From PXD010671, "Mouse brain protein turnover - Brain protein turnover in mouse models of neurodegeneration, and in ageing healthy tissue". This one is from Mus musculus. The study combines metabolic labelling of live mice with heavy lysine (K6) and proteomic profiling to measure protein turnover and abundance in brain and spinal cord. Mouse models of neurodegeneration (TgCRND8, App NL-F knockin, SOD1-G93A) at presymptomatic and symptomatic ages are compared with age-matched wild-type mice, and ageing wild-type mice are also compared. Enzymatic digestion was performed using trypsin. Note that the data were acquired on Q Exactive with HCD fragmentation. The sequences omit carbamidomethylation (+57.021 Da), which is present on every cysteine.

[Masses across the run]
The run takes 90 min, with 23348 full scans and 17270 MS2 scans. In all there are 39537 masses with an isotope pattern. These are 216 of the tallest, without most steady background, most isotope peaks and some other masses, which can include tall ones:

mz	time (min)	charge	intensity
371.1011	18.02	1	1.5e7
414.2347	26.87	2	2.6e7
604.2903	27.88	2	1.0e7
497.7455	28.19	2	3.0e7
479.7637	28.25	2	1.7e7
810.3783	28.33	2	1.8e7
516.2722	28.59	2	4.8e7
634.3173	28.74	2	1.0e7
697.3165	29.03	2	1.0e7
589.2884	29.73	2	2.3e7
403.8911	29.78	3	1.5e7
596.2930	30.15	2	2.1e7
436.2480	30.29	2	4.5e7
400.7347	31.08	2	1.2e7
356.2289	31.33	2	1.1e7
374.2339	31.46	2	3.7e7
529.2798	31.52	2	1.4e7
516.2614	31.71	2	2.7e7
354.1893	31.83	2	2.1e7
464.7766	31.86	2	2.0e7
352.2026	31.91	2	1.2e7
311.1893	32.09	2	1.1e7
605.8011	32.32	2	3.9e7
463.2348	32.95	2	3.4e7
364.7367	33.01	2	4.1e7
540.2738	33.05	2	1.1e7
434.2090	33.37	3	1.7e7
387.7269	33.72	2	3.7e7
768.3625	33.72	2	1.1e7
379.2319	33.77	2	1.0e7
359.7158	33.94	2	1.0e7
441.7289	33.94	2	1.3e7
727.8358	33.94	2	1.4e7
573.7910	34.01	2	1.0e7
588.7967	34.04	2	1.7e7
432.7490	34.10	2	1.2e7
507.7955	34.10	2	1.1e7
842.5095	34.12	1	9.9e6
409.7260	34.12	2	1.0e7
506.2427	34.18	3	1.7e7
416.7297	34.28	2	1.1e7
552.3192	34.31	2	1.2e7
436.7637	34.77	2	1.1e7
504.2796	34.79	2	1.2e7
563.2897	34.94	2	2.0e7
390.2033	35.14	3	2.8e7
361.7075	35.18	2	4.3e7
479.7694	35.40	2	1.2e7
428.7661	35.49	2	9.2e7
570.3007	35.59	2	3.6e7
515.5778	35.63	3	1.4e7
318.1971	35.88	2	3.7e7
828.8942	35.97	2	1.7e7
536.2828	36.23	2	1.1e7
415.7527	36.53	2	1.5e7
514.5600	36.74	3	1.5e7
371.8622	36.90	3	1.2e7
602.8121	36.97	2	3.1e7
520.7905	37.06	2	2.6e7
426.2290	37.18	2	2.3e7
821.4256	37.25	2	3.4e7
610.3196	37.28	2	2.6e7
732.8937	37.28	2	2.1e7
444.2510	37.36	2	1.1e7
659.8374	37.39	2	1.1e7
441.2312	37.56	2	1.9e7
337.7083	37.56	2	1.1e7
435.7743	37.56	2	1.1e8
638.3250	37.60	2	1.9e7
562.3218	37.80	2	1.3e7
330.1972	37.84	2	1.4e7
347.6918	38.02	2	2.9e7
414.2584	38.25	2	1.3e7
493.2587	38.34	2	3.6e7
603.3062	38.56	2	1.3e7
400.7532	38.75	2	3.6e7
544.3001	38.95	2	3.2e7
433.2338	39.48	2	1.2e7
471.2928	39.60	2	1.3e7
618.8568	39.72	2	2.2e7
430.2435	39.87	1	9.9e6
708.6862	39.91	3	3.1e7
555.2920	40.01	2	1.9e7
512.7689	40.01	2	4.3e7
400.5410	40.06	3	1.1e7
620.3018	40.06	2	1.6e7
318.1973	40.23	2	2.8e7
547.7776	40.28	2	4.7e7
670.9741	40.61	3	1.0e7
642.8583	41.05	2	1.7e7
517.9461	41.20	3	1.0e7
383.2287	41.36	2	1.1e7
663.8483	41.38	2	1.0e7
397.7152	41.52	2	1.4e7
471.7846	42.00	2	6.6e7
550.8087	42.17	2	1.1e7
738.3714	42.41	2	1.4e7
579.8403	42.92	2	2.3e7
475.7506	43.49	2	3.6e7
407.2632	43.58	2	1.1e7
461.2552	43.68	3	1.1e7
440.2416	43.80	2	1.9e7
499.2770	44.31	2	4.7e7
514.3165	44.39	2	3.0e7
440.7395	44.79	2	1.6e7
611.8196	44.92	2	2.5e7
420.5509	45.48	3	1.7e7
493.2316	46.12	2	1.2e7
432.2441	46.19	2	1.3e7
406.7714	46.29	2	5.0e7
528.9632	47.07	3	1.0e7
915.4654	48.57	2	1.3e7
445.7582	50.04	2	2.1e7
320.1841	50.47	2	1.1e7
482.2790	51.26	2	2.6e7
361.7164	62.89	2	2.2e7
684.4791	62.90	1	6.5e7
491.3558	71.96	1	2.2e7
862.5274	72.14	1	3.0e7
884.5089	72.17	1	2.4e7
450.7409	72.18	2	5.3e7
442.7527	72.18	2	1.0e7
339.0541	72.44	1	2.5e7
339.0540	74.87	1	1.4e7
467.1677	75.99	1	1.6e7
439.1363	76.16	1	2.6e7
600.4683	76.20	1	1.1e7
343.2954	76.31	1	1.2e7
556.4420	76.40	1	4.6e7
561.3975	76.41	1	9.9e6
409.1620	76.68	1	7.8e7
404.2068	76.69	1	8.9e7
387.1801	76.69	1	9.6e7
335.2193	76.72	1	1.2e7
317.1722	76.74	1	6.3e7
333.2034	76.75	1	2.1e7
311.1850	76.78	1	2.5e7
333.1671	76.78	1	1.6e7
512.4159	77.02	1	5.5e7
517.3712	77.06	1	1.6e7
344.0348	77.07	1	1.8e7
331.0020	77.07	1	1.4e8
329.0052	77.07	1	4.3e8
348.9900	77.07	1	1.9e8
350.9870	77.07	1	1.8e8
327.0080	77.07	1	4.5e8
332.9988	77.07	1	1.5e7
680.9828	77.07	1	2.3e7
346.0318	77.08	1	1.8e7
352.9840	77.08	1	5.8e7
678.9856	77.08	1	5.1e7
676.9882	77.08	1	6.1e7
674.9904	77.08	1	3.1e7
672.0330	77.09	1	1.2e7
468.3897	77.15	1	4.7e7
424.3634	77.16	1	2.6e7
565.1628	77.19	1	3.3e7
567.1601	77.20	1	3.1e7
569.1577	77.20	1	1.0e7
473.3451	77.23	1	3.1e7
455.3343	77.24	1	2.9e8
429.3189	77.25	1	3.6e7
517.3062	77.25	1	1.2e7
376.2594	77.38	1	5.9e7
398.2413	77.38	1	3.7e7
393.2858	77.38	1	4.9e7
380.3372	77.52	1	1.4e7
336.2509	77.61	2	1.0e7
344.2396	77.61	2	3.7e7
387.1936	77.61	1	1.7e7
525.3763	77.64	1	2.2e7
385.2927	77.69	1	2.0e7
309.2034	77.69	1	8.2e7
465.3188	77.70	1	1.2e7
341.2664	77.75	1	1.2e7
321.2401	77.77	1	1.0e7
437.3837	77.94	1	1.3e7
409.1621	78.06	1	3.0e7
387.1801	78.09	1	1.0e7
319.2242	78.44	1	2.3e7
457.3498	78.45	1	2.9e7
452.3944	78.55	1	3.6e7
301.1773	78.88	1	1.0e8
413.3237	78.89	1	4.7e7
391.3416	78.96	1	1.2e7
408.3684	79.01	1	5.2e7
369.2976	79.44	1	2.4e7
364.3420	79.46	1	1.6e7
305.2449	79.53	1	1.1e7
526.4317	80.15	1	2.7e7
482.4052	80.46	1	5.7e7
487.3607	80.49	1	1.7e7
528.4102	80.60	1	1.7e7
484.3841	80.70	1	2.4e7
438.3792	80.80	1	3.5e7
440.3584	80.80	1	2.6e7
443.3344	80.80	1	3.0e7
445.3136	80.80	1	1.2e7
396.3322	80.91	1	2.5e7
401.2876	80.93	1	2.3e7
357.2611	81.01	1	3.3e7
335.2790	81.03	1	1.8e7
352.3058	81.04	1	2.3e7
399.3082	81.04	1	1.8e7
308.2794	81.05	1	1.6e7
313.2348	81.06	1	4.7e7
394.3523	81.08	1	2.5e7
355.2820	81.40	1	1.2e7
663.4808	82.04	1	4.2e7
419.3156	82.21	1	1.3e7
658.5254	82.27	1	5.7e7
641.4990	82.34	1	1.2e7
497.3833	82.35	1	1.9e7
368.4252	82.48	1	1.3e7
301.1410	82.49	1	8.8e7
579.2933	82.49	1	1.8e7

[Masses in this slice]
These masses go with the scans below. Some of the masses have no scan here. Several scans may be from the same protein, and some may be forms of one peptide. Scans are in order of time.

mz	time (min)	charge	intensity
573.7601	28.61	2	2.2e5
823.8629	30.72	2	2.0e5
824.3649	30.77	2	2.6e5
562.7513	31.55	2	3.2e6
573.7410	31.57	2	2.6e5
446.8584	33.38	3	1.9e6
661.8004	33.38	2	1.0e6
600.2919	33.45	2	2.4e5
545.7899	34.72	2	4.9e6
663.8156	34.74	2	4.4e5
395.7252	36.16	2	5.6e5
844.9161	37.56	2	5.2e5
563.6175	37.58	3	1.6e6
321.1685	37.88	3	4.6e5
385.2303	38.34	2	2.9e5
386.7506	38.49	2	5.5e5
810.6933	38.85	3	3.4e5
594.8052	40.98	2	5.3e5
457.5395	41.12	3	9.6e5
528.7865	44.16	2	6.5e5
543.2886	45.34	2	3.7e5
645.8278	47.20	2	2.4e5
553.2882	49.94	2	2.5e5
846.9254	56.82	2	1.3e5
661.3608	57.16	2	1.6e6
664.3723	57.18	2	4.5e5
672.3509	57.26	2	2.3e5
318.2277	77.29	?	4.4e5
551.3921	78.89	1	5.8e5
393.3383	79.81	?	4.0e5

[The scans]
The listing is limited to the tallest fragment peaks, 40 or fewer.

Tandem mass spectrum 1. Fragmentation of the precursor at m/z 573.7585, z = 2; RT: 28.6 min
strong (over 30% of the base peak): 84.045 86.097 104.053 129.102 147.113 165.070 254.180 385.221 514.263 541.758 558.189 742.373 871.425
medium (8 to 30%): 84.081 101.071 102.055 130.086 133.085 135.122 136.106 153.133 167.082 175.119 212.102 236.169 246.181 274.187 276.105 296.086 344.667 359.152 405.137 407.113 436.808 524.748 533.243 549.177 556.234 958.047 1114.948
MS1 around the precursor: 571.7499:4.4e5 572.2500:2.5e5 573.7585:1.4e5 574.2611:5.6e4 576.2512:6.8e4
Candidate peptides:
#1 M(ox)QEDIEMTK(+6) - confident
Source protein: Excitatory amino acid transporter 2 (Slc1a2, P43006)
Fragment assignments: imm. E-H2O (84.045); imm. L/I (86.097); imm. Q (101.071); imm. E (102.055); imm. M (104.053); y1-H2O (135.122); y1-NH3 (136.106); y1 (153.133); b2-CH4SO (212.102); y2-H2O (236.169); y2 (254.180); y3 (385.221); y4 (514.263); p-CH4SO++ (541.758); y6 (742.373)

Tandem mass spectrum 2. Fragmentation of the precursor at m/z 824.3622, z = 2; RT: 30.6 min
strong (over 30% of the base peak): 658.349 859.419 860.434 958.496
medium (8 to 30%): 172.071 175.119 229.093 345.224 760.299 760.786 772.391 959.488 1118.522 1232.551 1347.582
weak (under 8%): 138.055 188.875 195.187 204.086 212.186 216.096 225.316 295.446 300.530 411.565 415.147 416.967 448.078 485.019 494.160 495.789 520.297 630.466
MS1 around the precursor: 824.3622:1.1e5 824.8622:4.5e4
Candidate peptides:
#1 NGGADNCVSNPSEGIR isolated at M+1 - confident
Source protein: Glutamate receptor ionotropic, delta-1 (Grid1, Q61627)
Fragment assignments: b2 (172.071); y1 (175.119); b3 (229.093); y3 (345.224); y6 (658.349); y7 (772.391); y8 (859.419); y9 (958.496); y10 (1118.522); y11 (1232.551); y12 (1347.582)

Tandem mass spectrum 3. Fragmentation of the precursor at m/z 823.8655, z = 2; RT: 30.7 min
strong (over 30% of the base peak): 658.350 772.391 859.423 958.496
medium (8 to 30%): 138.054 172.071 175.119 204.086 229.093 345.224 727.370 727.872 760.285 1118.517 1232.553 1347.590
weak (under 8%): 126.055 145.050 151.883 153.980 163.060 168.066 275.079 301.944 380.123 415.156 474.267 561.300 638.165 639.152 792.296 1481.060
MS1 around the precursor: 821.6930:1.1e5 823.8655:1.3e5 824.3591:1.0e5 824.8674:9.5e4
Candidate peptides:
#1 NGGADNCVSNPSEGIR - confident
Source protein: Glutamate receptor ionotropic, delta-1 (Grid1, Q61627)
Fragment assignments: b2 (172.071); y1 (175.119); b3 (229.093); int. NC (275.079); y3 (345.224); b5 (415.156); y4 (474.267); y5 (561.300); y6 (658.350); y7 (772.391); y8 (859.423); y9 (958.496); y10 (1118.517); y11 (1232.553); y12 (1347.590)

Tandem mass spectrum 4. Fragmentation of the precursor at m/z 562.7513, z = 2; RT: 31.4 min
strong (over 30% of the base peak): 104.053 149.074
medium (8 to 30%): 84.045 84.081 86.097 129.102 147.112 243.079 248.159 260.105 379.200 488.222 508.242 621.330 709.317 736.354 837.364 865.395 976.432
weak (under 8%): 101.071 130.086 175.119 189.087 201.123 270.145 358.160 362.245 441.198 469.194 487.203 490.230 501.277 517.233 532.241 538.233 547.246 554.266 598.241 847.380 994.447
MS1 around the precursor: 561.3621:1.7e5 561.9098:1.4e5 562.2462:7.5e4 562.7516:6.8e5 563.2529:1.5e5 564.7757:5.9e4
Candidate peptides:
#1 MQEDIEMTK - confident
Source protein: Excitatory amino acid transporter 2 (Slc1a2, P43006)
Fragment assignments: imm. E-H2O (84.045); imm. K-NH3 (84.081); imm. L/I (86.097); imm. Q (101.071); imm. M (104.053); y1-H2O (129.102); y1-NH3 (130.086); y1 (147.112); b2-NH3 (243.079); y2 (248.159); b2 (260.105); int. EDI (358.160); y3 (379.200); int. EDIE (487.203); y8-H2O++ (488.222); y4-H2O (490.230); y4 (508.242); y5 (621.330); y6 (736.354); y7-H2O (847.380); y7 (865.395); y8-NH3 (976.432)

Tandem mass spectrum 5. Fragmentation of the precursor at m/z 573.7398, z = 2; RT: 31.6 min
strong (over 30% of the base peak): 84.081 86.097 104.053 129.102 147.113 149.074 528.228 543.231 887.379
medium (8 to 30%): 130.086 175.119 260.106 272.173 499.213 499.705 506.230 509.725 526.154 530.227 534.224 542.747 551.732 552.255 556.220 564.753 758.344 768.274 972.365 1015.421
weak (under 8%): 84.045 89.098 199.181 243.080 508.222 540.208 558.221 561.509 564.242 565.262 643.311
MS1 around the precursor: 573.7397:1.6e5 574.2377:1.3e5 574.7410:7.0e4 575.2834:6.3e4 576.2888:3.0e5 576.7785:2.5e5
Compared with scan 4, the neutral mass is about 21.98 Da heavier. Shared peaks include that scan's b2 and y1. Shifted by that mass: scan 4's y4 to 530.227, y5 to 643.311, y6 to 758.344, y7 to 887.379.
Candidate peptides:
#1 MQEDIEMTK and a sodium ion in place of a proton (+21.982 Da), position not fixed by the fragments - fairly confident
Source protein: Excitatory amino acid transporter 2 (Slc1a2, P43006)
Fragment assignments: imm. E-H2O (84.045); imm. K-NH3 (84.081); imm. L/I (86.097); imm. M (104.053); y1-H2O (129.102); y1-NH3 (130.086); y1 (147.113); b2-NH3 (243.080); b2 (260.106); y8-H2O++ (499.213); y8-NH3++ (499.705); y8++ (508.222); y4 (530.227); y5 (643.311); y6 (758.344); b6 (768.274); y7 (887.379)

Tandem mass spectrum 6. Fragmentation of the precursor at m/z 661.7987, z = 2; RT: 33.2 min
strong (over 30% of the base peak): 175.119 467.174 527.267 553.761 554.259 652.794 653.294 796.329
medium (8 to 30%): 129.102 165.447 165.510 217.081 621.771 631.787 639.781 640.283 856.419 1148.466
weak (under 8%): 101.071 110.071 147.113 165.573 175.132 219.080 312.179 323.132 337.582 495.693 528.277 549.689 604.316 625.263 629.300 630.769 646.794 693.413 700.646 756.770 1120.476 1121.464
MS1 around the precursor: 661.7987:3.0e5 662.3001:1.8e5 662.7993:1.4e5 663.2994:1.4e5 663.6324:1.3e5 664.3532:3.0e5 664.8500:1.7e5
Candidate peptides:
#1 SELDTIDSQHR plus a sodium ion in place of a proton (+21.982 Da), site not determined - fairly confident
Source protein: Excitatory amino acid transporter 2 (Slc1a2, P43006)
Fragment assignments: imm. Q (101.071); imm. H (110.071); y1 (175.119); b2 (217.081); y2 (312.179); b4 (467.174); y4 (527.267); y9++ (553.761); y9++ isotope (554.259); y5-NH3 (625.263); p-H2O++ (652.794); p-NH3++ (653.294); b7 (796.329); y7 (856.419); b10 (1148.466)

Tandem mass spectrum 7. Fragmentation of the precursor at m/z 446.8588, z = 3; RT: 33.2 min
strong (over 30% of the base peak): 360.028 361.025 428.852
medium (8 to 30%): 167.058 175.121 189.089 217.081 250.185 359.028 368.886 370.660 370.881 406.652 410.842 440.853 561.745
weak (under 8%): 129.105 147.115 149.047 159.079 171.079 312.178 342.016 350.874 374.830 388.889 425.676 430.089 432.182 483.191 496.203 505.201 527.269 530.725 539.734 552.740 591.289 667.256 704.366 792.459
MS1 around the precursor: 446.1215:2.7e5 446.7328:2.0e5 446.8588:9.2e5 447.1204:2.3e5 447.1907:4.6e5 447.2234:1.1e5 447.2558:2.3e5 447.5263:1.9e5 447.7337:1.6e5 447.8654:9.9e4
Relative to scan 6, the neutral mass is about 15.97 Da heavier. Recurring here: that scan's b2, y1, y2 and y4. Moved by the same mass, divided by the ion's charge: scan 6's y9++ to 561.745.
Candidate peptides:
#1 SELDTIDSQHR plus a calcium ion in place of two protons (+37.947 Da), site not determined - fairly confident
Source protein: Excitatory amino acid transporter 2 (Slc1a2, P43006)
Fragment assignments: y1 (175.121); a2 (189.089); b2 (217.081); y2 (312.178); y9+++ (374.830); p-H2O+++ (440.853); y8-H2O++ (496.203); y8++ (505.201); y4 (527.269); y9-H2O++ (552.740); y9++ (561.745)

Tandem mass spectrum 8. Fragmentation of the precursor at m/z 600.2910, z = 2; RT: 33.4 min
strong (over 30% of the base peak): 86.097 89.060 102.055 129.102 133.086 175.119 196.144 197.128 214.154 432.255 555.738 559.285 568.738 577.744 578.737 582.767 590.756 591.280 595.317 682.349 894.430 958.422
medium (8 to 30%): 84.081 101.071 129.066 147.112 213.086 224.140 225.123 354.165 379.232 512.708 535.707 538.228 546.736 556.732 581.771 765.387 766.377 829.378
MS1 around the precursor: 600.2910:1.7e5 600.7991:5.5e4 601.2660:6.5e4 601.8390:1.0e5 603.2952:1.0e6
Candidate peptides:
#1 QLEM(ox)SYGTVR - confident
Source protein: Glutamate receptor ionotropic, delta-1 (Grid1, Q61627)
Fragment assignments: imm. L/I (86.097); a1 (101.071); imm. E (102.055); y1 (175.119); a2 (214.154); b2-H2O (224.140); b2-NH3 (225.123); b3-NH3 (354.165); y4 (432.255); p-H2O++ (591.280); y5 (595.317); y6 (682.349); y7-CH4SO (765.387); y7 (829.378); y8-CH4SO (894.430); y8 (958.422)

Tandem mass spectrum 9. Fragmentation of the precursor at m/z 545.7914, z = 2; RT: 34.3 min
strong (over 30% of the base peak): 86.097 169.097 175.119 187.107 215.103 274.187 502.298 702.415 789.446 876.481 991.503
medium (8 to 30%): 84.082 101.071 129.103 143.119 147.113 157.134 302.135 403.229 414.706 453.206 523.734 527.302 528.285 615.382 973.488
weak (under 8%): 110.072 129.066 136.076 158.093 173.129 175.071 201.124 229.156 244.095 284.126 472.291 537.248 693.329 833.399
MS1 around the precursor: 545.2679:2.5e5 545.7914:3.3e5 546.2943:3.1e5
Candidate peptides:
#1 VDSSSLVEVR - confident
Source protein: Ephrin type-A receptor 6 (Epha6, Q62413)
Fragment assignments: imm. L/I (86.097); y1-NH3 (158.093); int. SL-CO (173.129); int. SS (175.071); y1 (175.119); a2 (187.107); int. SL (201.124); b2 (215.103); y2 (274.187); b3-H2O (284.126); b3 (302.135); y3 (403.229); y4 (502.298); y5 (615.382); y6 (702.415); y7 (789.446); y8 (876.481); y9-H2O (973.488); y9 (991.503)

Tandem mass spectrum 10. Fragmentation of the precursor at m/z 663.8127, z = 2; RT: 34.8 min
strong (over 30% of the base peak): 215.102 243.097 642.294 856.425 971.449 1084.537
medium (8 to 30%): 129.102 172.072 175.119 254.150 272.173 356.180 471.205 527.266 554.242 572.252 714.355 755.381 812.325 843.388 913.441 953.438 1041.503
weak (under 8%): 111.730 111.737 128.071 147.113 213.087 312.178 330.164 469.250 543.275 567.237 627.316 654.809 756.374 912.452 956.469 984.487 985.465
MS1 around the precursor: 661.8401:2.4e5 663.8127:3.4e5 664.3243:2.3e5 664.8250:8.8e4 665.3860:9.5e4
Against scan 6, the neutral mass is about 4.03 Da heavier. Shared peaks include scan 6's y1, y2, y4 and y7. Shifted by that mass: scan 6's b4 to 471.205.
Candidate peptides:
#1 (+26)-SELDTIDSQHR - fairly confident
Source protein: Excitatory amino acid transporter 2 (Slc1a2, P43006)
Fragment assignments: y1 (175.119); a2 (215.102); b2 (243.097); y2 (312.178); int. LDT (330.164); b3 (356.180); b4 (471.205); y4 (527.266); b5-H2O (554.242); b5 (572.252); y5 (642.294); p-H2O++ (654.809); y6 (755.381); y7 (856.425); y8-H2O (953.438); y8 (971.449); y9 (1084.537)

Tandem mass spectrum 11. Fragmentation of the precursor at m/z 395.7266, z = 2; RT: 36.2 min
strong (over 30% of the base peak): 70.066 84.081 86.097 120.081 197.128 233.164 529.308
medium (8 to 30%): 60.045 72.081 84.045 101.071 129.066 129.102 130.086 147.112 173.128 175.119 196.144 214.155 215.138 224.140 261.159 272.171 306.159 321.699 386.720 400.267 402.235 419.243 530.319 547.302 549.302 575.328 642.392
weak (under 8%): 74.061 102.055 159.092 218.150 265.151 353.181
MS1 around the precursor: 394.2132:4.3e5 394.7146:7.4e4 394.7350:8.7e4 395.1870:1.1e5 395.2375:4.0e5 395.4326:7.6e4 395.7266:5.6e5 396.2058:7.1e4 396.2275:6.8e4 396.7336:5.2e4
Candidate peptides:
#1 QIFPSAK - fairly confident
Source protein: Glutamate receptor ionotropic, delta-1 (Grid1, Q61627)
Fragment assignments: imm. S (60.045); imm. P (70.066); imm. Q-NH3 (84.045); imm. K-NH3 (84.081); imm. L/I (86.097); a1 (101.071); imm. F (120.081); y1-H2O (129.102); y1-NH3 (130.086); y1 (147.112); a2 (214.155); y2 (218.150); b2-H2O (224.140); int. IF-CO (233.164); int. IF (261.159); p-H2O++ (386.720); y4 (402.235); y5 (549.302)

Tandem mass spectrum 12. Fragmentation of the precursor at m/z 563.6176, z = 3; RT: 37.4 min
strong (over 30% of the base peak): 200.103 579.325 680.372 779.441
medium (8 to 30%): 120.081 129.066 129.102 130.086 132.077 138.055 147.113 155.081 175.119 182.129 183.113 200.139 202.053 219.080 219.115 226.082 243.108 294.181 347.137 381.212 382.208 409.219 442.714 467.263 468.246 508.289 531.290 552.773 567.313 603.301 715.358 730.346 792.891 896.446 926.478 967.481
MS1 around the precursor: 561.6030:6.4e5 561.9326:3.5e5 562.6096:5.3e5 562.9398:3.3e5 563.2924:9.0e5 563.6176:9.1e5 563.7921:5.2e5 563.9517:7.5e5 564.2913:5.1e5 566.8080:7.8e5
Candidate peptides:
#1 NQQITHANNTVSSFK - confident
Source protein: Heat shock protein 105 kDa (Hsph1, Q61699)
Fragment assignments: imm. F (120.081); y1-H2O (129.102); y1-NH3 (130.086); y1 (147.113); b2-NH3 (226.082); b2 (243.108); y2 (294.181); y3 (381.212); y4 (468.246); y10++ (552.773); y5 (567.313); y11++ (603.301); y13-NH3++ (715.358); y8 (896.446); y9 (967.481)
Further peaks fit a co-eluting peptide: GAAM(ox)VTAVAYR/2 at m/z 563.29, with b2 (129.066); y1 (175.119); b3 (200.103); b4 (347.137); y3 (409.219); y4 (508.289); y5 (579.325); y6 (680.372); y7 (779.441); y8 (926.478)

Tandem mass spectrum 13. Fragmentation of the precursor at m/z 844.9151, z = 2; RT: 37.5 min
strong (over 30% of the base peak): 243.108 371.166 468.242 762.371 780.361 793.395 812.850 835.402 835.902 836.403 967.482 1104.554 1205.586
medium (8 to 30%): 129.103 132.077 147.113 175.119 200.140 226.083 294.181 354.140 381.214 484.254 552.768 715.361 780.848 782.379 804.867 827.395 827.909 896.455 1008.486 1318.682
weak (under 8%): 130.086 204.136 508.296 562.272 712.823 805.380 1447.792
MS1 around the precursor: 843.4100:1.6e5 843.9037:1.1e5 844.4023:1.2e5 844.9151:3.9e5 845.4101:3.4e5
Same neutral mass as scan 12, at another charge and at about the same time. Shared peaks include scan 12's b2, y1, y2, y3, y4, y8, y9 and y10++.
Candidate peptides:
#1 NQQITHANNTVSSFK - confident
Source protein: Heat shock protein 105 kDa (Hsph1, Q61699)
Fragment assignments: y1-H2O (129.103); y1-NH3 (130.086); y1 (147.113); b2-NH3 (226.083); b2 (243.108); y2 (294.181); b3-NH3 (354.140); b3 (371.166); y3 (381.214); y4 (468.242); b4 (484.254); y10++ (552.768); y13-NH3++ (715.361); b7 (793.395); p-H2O++ (835.902); p-NH3++ (836.403); y8 (896.455); y9 (967.482); y10 (1104.554); y11 (1205.586); y12 (1318.682)

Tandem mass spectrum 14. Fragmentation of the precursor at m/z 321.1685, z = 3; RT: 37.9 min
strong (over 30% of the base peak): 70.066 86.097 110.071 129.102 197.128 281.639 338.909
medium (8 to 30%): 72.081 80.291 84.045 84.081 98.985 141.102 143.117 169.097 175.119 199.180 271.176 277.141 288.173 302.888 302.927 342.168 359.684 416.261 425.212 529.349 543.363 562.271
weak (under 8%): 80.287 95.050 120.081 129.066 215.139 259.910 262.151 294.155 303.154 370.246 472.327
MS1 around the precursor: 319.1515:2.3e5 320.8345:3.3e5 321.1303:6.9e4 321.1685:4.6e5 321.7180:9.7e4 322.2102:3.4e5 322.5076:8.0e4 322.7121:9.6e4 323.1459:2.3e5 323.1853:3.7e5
Candidate peptides:
#1 ELGVHYSR isolated at M+1 - confident
Source protein: Arf-GAP with SH3 domain, ANK repeat and PH domain-containing protein 2 (Asap2, Q7SIG6)
Fragment assignments: imm. V (72.081); imm. E-H2O (84.045); imm. L/I (86.097); imm. H (110.071); y1 (175.119); a2 (215.139); y2 (262.151); y4++ (281.639); int. GVH (294.155); y6++ (359.684); y3 (425.212); y4 (562.271)

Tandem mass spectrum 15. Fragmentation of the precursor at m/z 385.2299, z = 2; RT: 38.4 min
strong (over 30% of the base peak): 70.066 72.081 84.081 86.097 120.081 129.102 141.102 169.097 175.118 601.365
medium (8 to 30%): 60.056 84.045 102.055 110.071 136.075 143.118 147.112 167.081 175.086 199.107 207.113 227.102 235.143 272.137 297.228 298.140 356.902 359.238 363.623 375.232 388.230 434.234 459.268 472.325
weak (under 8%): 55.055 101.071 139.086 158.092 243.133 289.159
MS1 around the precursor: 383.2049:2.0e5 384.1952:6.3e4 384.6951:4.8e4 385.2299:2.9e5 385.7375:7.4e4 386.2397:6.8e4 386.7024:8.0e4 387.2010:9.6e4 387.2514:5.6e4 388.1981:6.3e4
Candidate peptides:
#1 APEILAR - tentative
#2 APELLAR - tentative
These differ only by I and L, which have the same mass.
Source protein: Hormonally up-regulated neu tumor-associated kinase (Hunk, O88866)
Fragment assignments (best match): imm. P (70.066); imm. E-H2O (84.045); imm. L/I (86.097); imm. E (102.055); a2 (141.102); y1-NH3 (158.092); b2 (169.097); y1 (175.118); int. PE-CO (199.107); int. PE (227.102); int. EI (243.133); b3 (298.140); y3 (359.238); y4 (472.325); y5 (601.365)

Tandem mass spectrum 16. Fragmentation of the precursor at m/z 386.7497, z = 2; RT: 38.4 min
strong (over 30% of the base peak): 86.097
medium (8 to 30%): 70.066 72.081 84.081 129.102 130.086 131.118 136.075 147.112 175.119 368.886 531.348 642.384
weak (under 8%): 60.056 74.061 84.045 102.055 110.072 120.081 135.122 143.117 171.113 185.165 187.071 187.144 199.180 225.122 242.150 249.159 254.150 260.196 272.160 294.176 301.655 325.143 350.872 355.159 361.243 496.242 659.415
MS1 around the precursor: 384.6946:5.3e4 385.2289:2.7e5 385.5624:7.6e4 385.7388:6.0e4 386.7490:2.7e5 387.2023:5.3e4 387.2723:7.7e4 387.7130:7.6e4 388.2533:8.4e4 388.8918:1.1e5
Candidate peptides:
#1 LQGLTLK - fairly confident
Source protein: Glutamate receptor ionotropic, delta-1 (Grid1, Q61627)
Fragment assignments: imm. T (74.061); imm. Q-NH3 (84.045); imm. K-NH3 (84.081); imm. L/I (86.097); y1-H2O (129.102); y1-NH3 (130.086); int. GL-CO (143.117); y1 (147.112); int. GL (171.113); b2-NH3 (225.122); b2 (242.150); int. GLT-H2O (254.150); y2 (260.196); int. GLT (272.160); y3 (361.243); y5 (531.348); y6-NH3 (642.384); y6 (659.415)

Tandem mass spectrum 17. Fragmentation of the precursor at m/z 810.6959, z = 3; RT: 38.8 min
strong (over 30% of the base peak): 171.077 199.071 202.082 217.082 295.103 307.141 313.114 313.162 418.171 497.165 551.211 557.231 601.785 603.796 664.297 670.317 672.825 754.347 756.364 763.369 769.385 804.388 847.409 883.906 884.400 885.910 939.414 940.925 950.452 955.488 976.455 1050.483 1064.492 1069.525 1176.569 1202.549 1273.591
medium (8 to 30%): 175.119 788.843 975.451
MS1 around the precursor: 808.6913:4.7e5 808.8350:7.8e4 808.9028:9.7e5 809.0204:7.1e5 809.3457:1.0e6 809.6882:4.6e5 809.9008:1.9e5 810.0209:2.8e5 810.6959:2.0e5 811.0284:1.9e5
Candidate peptides:
#1 ESNSNQCVYAAHNSVVIDECK(+6) - confident
Source protein: Excitatory amino acid transporter 2 (Slc1a2, P43006)
Fragment assignments: b2-H2O (199.071); b2 (217.082); b3-H2O (313.114); y2 (313.162); y4 (557.231); y10++ (603.796); y5 (670.317); y13++ (756.364); y6 (769.385); y15++ (885.910); y8 (955.488); y18++ (1050.483); y9 (1069.525)

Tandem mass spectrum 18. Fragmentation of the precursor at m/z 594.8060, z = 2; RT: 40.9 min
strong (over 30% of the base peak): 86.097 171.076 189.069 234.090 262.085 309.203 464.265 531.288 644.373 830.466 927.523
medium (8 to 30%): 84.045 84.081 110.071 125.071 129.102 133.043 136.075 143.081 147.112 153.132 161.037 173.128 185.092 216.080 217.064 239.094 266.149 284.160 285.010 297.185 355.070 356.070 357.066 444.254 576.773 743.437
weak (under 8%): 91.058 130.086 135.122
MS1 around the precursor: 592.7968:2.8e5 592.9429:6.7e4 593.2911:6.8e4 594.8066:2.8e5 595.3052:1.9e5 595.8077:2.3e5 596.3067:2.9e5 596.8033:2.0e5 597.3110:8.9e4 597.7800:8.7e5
Candidate peptides:
#1 CTPSVISFGSK(+6) - confident
Source protein: Heat shock protein 105 kDa (Hsph1, Q61699)
Fragment assignments: imm. L/I (86.097); a1 (133.043); y1-H2O (135.122); y1 (153.132); int. PS (185.092); a2 (234.090); b2 (262.085); y5++ (266.149); int. PSV (284.160); y3 (297.185); y4 (444.254); y9++ (464.265); y5 (531.288); y6 (644.373); y7 (743.437); y8 (830.466); y9 (927.523)

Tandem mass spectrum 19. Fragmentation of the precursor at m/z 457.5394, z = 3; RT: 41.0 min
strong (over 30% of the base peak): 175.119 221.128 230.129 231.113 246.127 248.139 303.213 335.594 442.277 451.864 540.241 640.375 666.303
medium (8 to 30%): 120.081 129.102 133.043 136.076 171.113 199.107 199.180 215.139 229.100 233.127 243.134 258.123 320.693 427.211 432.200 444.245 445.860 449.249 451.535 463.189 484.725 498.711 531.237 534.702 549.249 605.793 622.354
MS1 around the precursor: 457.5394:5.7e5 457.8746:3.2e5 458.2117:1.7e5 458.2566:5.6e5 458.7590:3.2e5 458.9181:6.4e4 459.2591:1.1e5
Candidate peptides:
#1 CLEDNLGIDKR with a calcium ion in place of two protons (+37.947 Da); the site is not settled - fairly confident
Source protein: Excitatory amino acid transporter 2 (Slc1a2, P43006)
Fragment assignments: a1 (133.043); y1 (175.119); a2 (246.127); y2 (303.213); p-H2O+++ (451.535); p-NH3+++ (451.864); y8++ (484.725); y9-H2O++ (540.241); y9++ (549.249); y10++ (605.793)

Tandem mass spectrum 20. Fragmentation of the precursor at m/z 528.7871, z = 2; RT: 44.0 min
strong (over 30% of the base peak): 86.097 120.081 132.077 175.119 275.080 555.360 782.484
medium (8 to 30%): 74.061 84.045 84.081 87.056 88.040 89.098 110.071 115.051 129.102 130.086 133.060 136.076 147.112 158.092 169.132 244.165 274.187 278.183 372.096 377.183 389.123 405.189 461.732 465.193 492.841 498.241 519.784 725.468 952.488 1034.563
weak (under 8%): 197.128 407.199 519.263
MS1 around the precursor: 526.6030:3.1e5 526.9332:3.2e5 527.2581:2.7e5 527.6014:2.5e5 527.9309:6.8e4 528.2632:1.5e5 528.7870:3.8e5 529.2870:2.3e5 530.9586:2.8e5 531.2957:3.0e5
Candidate peptides:
#1 NCGGIPALVR - confident
Source protein: Catenin delta-2 (Ctnnd2, O35927)
Fragment assignments: imm. L/I (86.097); a1 (87.056); int. GG (115.051); y1-NH3 (158.092); y1 (175.119); y2 (274.187); b2 (275.080); y5++ (278.183); b4-NH3 (372.096); b4 (389.123); p-H2O++ (519.784); y5 (555.360); y7 (725.468); y8 (782.484)

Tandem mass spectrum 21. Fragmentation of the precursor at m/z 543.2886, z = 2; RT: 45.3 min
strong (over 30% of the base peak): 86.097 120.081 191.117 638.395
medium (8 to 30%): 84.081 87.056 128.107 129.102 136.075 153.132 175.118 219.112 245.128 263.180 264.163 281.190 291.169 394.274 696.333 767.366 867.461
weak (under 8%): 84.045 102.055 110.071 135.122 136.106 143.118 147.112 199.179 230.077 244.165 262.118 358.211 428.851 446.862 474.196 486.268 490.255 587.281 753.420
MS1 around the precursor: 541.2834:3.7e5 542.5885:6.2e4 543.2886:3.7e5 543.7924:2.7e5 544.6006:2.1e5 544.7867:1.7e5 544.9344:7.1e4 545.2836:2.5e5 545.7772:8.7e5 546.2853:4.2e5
Candidate peptides:
#1 AFNDPFIQK(+6) - confident
Source protein: Heat shock protein 105 kDa (Hsph1, Q61699)
Fragment assignments: imm. Q-NH3 (84.045); imm. L/I (86.097); imm. N (87.056); imm. F (120.081); y1-H2O (135.122); y1-NH3 (136.106); y1 (153.132); a2 (191.117); b2 (219.112); int. ND (230.077); int. PF (245.128); int. FN (262.118); y2-H2O (263.180); y2-NH3 (264.163); y2 (281.190); int. PFI (358.211); y3 (394.274); int. FNDP (474.196); int. PFIQ (486.268); y5 (638.395); y6 (753.420); y7 (867.461)

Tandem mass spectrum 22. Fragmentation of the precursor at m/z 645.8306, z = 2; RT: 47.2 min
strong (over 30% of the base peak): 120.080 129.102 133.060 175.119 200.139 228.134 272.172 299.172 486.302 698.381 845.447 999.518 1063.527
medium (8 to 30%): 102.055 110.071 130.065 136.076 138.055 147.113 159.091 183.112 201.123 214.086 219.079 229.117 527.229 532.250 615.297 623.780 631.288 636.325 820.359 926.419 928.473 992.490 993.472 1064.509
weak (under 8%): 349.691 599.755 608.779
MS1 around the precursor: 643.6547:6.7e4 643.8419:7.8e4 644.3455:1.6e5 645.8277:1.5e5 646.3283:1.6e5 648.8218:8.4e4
Candidate peptides:
#1 NLAM(ox)FPDTIPR - confident
Source protein: Ephrin type-A receptor 6 (Epha6, Q62413)
Fragment assignments: imm. F (120.080); y1 (175.119); a2 (200.139); int. AM(ox) (219.079); b2 (228.134); y2 (272.172); b3 (299.172); y6++ (349.691); y4 (486.302); y6 (698.381); y7 (845.447); y8 (992.490); y9-CH4SO (999.518); y9 (1063.527)

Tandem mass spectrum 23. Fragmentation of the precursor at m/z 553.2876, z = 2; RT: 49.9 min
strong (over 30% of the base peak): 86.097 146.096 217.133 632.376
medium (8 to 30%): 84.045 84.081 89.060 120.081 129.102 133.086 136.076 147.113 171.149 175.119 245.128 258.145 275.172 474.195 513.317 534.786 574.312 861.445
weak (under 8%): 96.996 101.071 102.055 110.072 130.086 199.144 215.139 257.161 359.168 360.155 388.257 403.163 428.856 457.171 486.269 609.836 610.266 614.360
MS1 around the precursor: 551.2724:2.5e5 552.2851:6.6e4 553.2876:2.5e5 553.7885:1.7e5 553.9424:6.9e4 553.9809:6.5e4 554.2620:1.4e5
Candidate peptides:
#1 (+26)-AFNDPFIQK - fairly confident
Source protein: Heat shock protein 105 kDa (Hsph1, Q61699)
Fragment assignments: imm. Q-NH3 (84.045); imm. K-NH3 (84.081); imm. L/I (86.097); imm. Q (101.071); imm. F (120.081); y1-H2O (129.102); y1-NH3 (130.086); y1 (147.113); a2 (217.133); b2 (245.128); y2-H2O (257.161); y2-NH3 (258.145); y2 (275.172); b3 (359.168); int. DPF (360.155); y3 (388.257); b4-NH3 (457.171); b4 (474.195); int. PFIQ (486.269); y5 (632.376); y7 (861.445)

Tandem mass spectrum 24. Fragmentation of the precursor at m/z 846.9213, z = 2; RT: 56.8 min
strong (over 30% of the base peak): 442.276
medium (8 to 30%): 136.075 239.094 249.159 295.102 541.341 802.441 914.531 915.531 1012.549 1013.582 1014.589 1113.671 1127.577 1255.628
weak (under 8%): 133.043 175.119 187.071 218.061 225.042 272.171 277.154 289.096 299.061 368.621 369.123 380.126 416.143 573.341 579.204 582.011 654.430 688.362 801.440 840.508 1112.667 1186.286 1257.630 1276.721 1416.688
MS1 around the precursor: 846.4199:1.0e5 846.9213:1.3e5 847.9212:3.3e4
Candidate peptides:
#1 LYCGADGDWLVPLGR isolated at M+1 - confident
Source protein: Ephrin type-A receptor 6 (Epha6, Q62413)
Fragment assignments: imm. C(cam) (133.043); imm. Y (136.075); y1 (175.119); int. AD (187.071); int. CG (218.061); a2 (249.159); b2 (277.154); int. CGA (289.096); y4 (442.276); y5 (541.341); y6 (654.430); y7 (840.508); y9 (1012.549); y10 (1127.577); y12 (1255.628)

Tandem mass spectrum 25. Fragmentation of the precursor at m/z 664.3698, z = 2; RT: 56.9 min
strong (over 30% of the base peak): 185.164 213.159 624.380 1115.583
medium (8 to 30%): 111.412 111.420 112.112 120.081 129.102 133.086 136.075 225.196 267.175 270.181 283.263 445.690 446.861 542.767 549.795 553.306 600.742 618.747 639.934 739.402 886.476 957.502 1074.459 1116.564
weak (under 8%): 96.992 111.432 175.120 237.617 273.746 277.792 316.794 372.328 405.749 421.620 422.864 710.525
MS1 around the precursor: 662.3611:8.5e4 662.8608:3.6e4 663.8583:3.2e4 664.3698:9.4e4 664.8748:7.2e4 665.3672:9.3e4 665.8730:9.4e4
Candidate peptides:
#1 VLGTAFDPFLGGK(+6) - confident
Source protein: Heat shock protein 105 kDa (Hsph1, Q61699)
Fragment assignments: imm. F (120.081); a2 (185.164); b2 (213.159); y3 (267.175); b3 (270.181); y6 (624.380); y7 (739.402); y8 (886.476); y11 (1115.583)

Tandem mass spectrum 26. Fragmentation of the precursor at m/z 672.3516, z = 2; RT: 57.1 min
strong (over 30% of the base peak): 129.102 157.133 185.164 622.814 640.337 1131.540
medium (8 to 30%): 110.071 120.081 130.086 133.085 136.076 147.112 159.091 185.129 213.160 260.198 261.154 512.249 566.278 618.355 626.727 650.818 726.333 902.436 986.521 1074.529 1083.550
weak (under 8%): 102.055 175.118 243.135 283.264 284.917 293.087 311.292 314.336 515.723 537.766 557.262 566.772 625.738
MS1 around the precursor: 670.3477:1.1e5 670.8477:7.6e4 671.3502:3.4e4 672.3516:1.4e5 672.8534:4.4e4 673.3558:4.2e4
Against scan 25, this peptide measures about 15.96 Da heavier. Recurring here: scan 25's b2. Shifted by that mass: scan 25's y8 to 902.436, y11 to 1131.540.
Candidate peptides:
#1 VLGTAFDPFLGGK with a sodium ion in place of a proton (+21.982 Da) (unlocalised) - fairly confident
Source protein: Heat shock protein 105 kDa (Hsph1, Q61699)
Fragment assignments: imm. F (120.081); y1-H2O (129.102); y1-NH3 (130.086); y1 (147.112); a2 (185.164); b2 (213.160); y3 (261.154); y10++ (537.766); y11-H2O++ (557.262); y11++ (566.278); y6 (618.355); y12++ (622.814); b7 (726.333); y8 (902.436); y10 (1074.529); b10 (1083.550); y11 (1131.540)

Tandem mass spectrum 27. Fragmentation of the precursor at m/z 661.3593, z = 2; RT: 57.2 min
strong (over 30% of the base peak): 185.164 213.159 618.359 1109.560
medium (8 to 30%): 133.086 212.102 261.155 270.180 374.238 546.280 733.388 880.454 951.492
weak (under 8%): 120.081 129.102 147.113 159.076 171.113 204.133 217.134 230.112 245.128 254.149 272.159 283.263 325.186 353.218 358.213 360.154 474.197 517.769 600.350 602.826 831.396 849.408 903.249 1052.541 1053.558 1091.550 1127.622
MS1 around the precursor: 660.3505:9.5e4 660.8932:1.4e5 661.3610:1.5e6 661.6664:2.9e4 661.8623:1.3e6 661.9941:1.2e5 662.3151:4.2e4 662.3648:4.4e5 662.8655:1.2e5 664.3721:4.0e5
Against scan 25, the neutral mass is about 6.02 Da lighter. The peaks in common include that scan's b2 and b3. Shifted by that mass: that scan's y3 to 261.155, y6 to 618.359, y7 to 733.388, y8 to 880.454, y11 to 1109.560.
Candidate peptides:
#1 VLGTAFDPFLGGK - confident
Source protein: Heat shock protein 105 kDa (Hsph1, Q61699)
Fragment assignments: imm. F (120.081); y1-H2O (129.102); y1 (147.113); int. GT (159.076); int. LG (171.113); a2 (185.164); y2 (204.133); int. GTA-H2O (212.102); b2 (213.159); int. PF-CO (217.134); int. GTA (230.112); int. PF (245.128); int. LGT-H2O (254.149); y3 (261.155); b3 (270.180); int. LGT (272.159); b4-H2O (353.218); int. PFL (358.213); int. FDP (360.154); y4 (374.238); y10-H2O++ (517.769); y11-H2O++ (546.280); y12-H2O++ (602.826); y6 (618.359); y7 (733.388); y8 (880.454); y9 (951.492); y10 (1052.541); y11-H2O (1091.550); y11 (1109.560)

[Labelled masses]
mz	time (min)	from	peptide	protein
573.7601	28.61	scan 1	M(ox)QEDIEMTK(+6)	Slc1a2
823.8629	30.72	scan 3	NGGADNCVSNPSEGIR	Grid1
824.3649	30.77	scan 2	NGGADNCVSNPSEGIR isolated at M+1	Grid1
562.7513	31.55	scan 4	MQEDIEMTK	Slc1a2
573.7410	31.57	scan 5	MQEDIEMTK and a sodium ion in place of a proton (+21.982 Da), position not fixed by the fragments	Slc1a2
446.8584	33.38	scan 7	SELDTIDSQHR with a calcium ion in place of two protons (+37.947 Da) (unlocalised)	Slc1a2
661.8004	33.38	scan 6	SELDTIDSQHR + a sodium ion in place of a proton (+21.982 Da) (site open)	Slc1a2
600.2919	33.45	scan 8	QLEM(ox)SYGTVR	Grid1
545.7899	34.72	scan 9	VDSSSLVEVR	Epha6
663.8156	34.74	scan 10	(+26)-SELDTIDSQHR	Slc1a2
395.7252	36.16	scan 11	QIFPSAK	Grid1
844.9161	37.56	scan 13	NQQITHANNTVSSFK	Hsph1
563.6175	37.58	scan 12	NQQITHANNTVSSFK	Hsph1
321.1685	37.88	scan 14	ELGVHYSR isolated at M+1	Asap2
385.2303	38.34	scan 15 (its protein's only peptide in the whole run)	APEILAR (I or L uncertain)	Hunk (rests on one peptide)
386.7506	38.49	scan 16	LQGLTLK	Grid1
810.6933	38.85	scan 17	ESNSNQCVYAAHNSVVIDECK(+6)	Slc1a2
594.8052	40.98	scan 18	CTPSVISFGSK(+6)	Hsph1
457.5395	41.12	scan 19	CLEDNLGIDKR with a calcium ion in place of two protons (+37.947 Da); the site is not settled	Slc1a2
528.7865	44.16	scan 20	NCGGIPALVR	Ctnnd2
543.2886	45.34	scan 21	AFNDPFIQK(+6)	Hsph1
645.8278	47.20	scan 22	NLAM(ox)FPDTIPR	Epha6
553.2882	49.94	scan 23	(+26)-AFNDPFIQK	Hsph1
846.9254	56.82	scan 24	LYCGADGDWLVPLGR isolated at M+1	Epha6
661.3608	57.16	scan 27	VLGTAFDPFLGGK	Hsph1
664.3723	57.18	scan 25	VLGTAFDPFLGGK(+6)	Hsph1
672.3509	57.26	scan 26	VLGTAFDPFLGGK + a sodium ion in place of a proton (+21.982 Da) (site open)	Hsph1
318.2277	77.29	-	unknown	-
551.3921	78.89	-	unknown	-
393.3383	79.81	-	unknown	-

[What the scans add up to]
- Scans 1, 4, 5, 6, 7, 10, 17 and 19: 4 peptides of Excitatory amino acid transporter 2 (Slc1a2, P43006). These scans cover residues 373-383, 498-517 and 529-549 of its 572 residues.
- Scans 2, 3, 8, 11 and 16: 4 peptides of Glutamate receptor ionotropic, delta-1 (Grid1, Q61627). These scans cover residues 283-289, 434-440, 674-683 and 715-730 of its 1009 residues.
- Scans 9, 22 and 24: 3 peptides of Ephrin type-A receptor 6 (Epha6, Q62413). These scans cover residues 212-232 and 247-261 of its 1035 residues.
- Scans 12, 13, 18, 21, 23, 25, 26 and 27: 4 peptides of Heat shock protein 105 kDa (Hsph1, Q61699). These scans cover residues 34-44, 54-68, 74-82 and 222-234 of its 858 residues.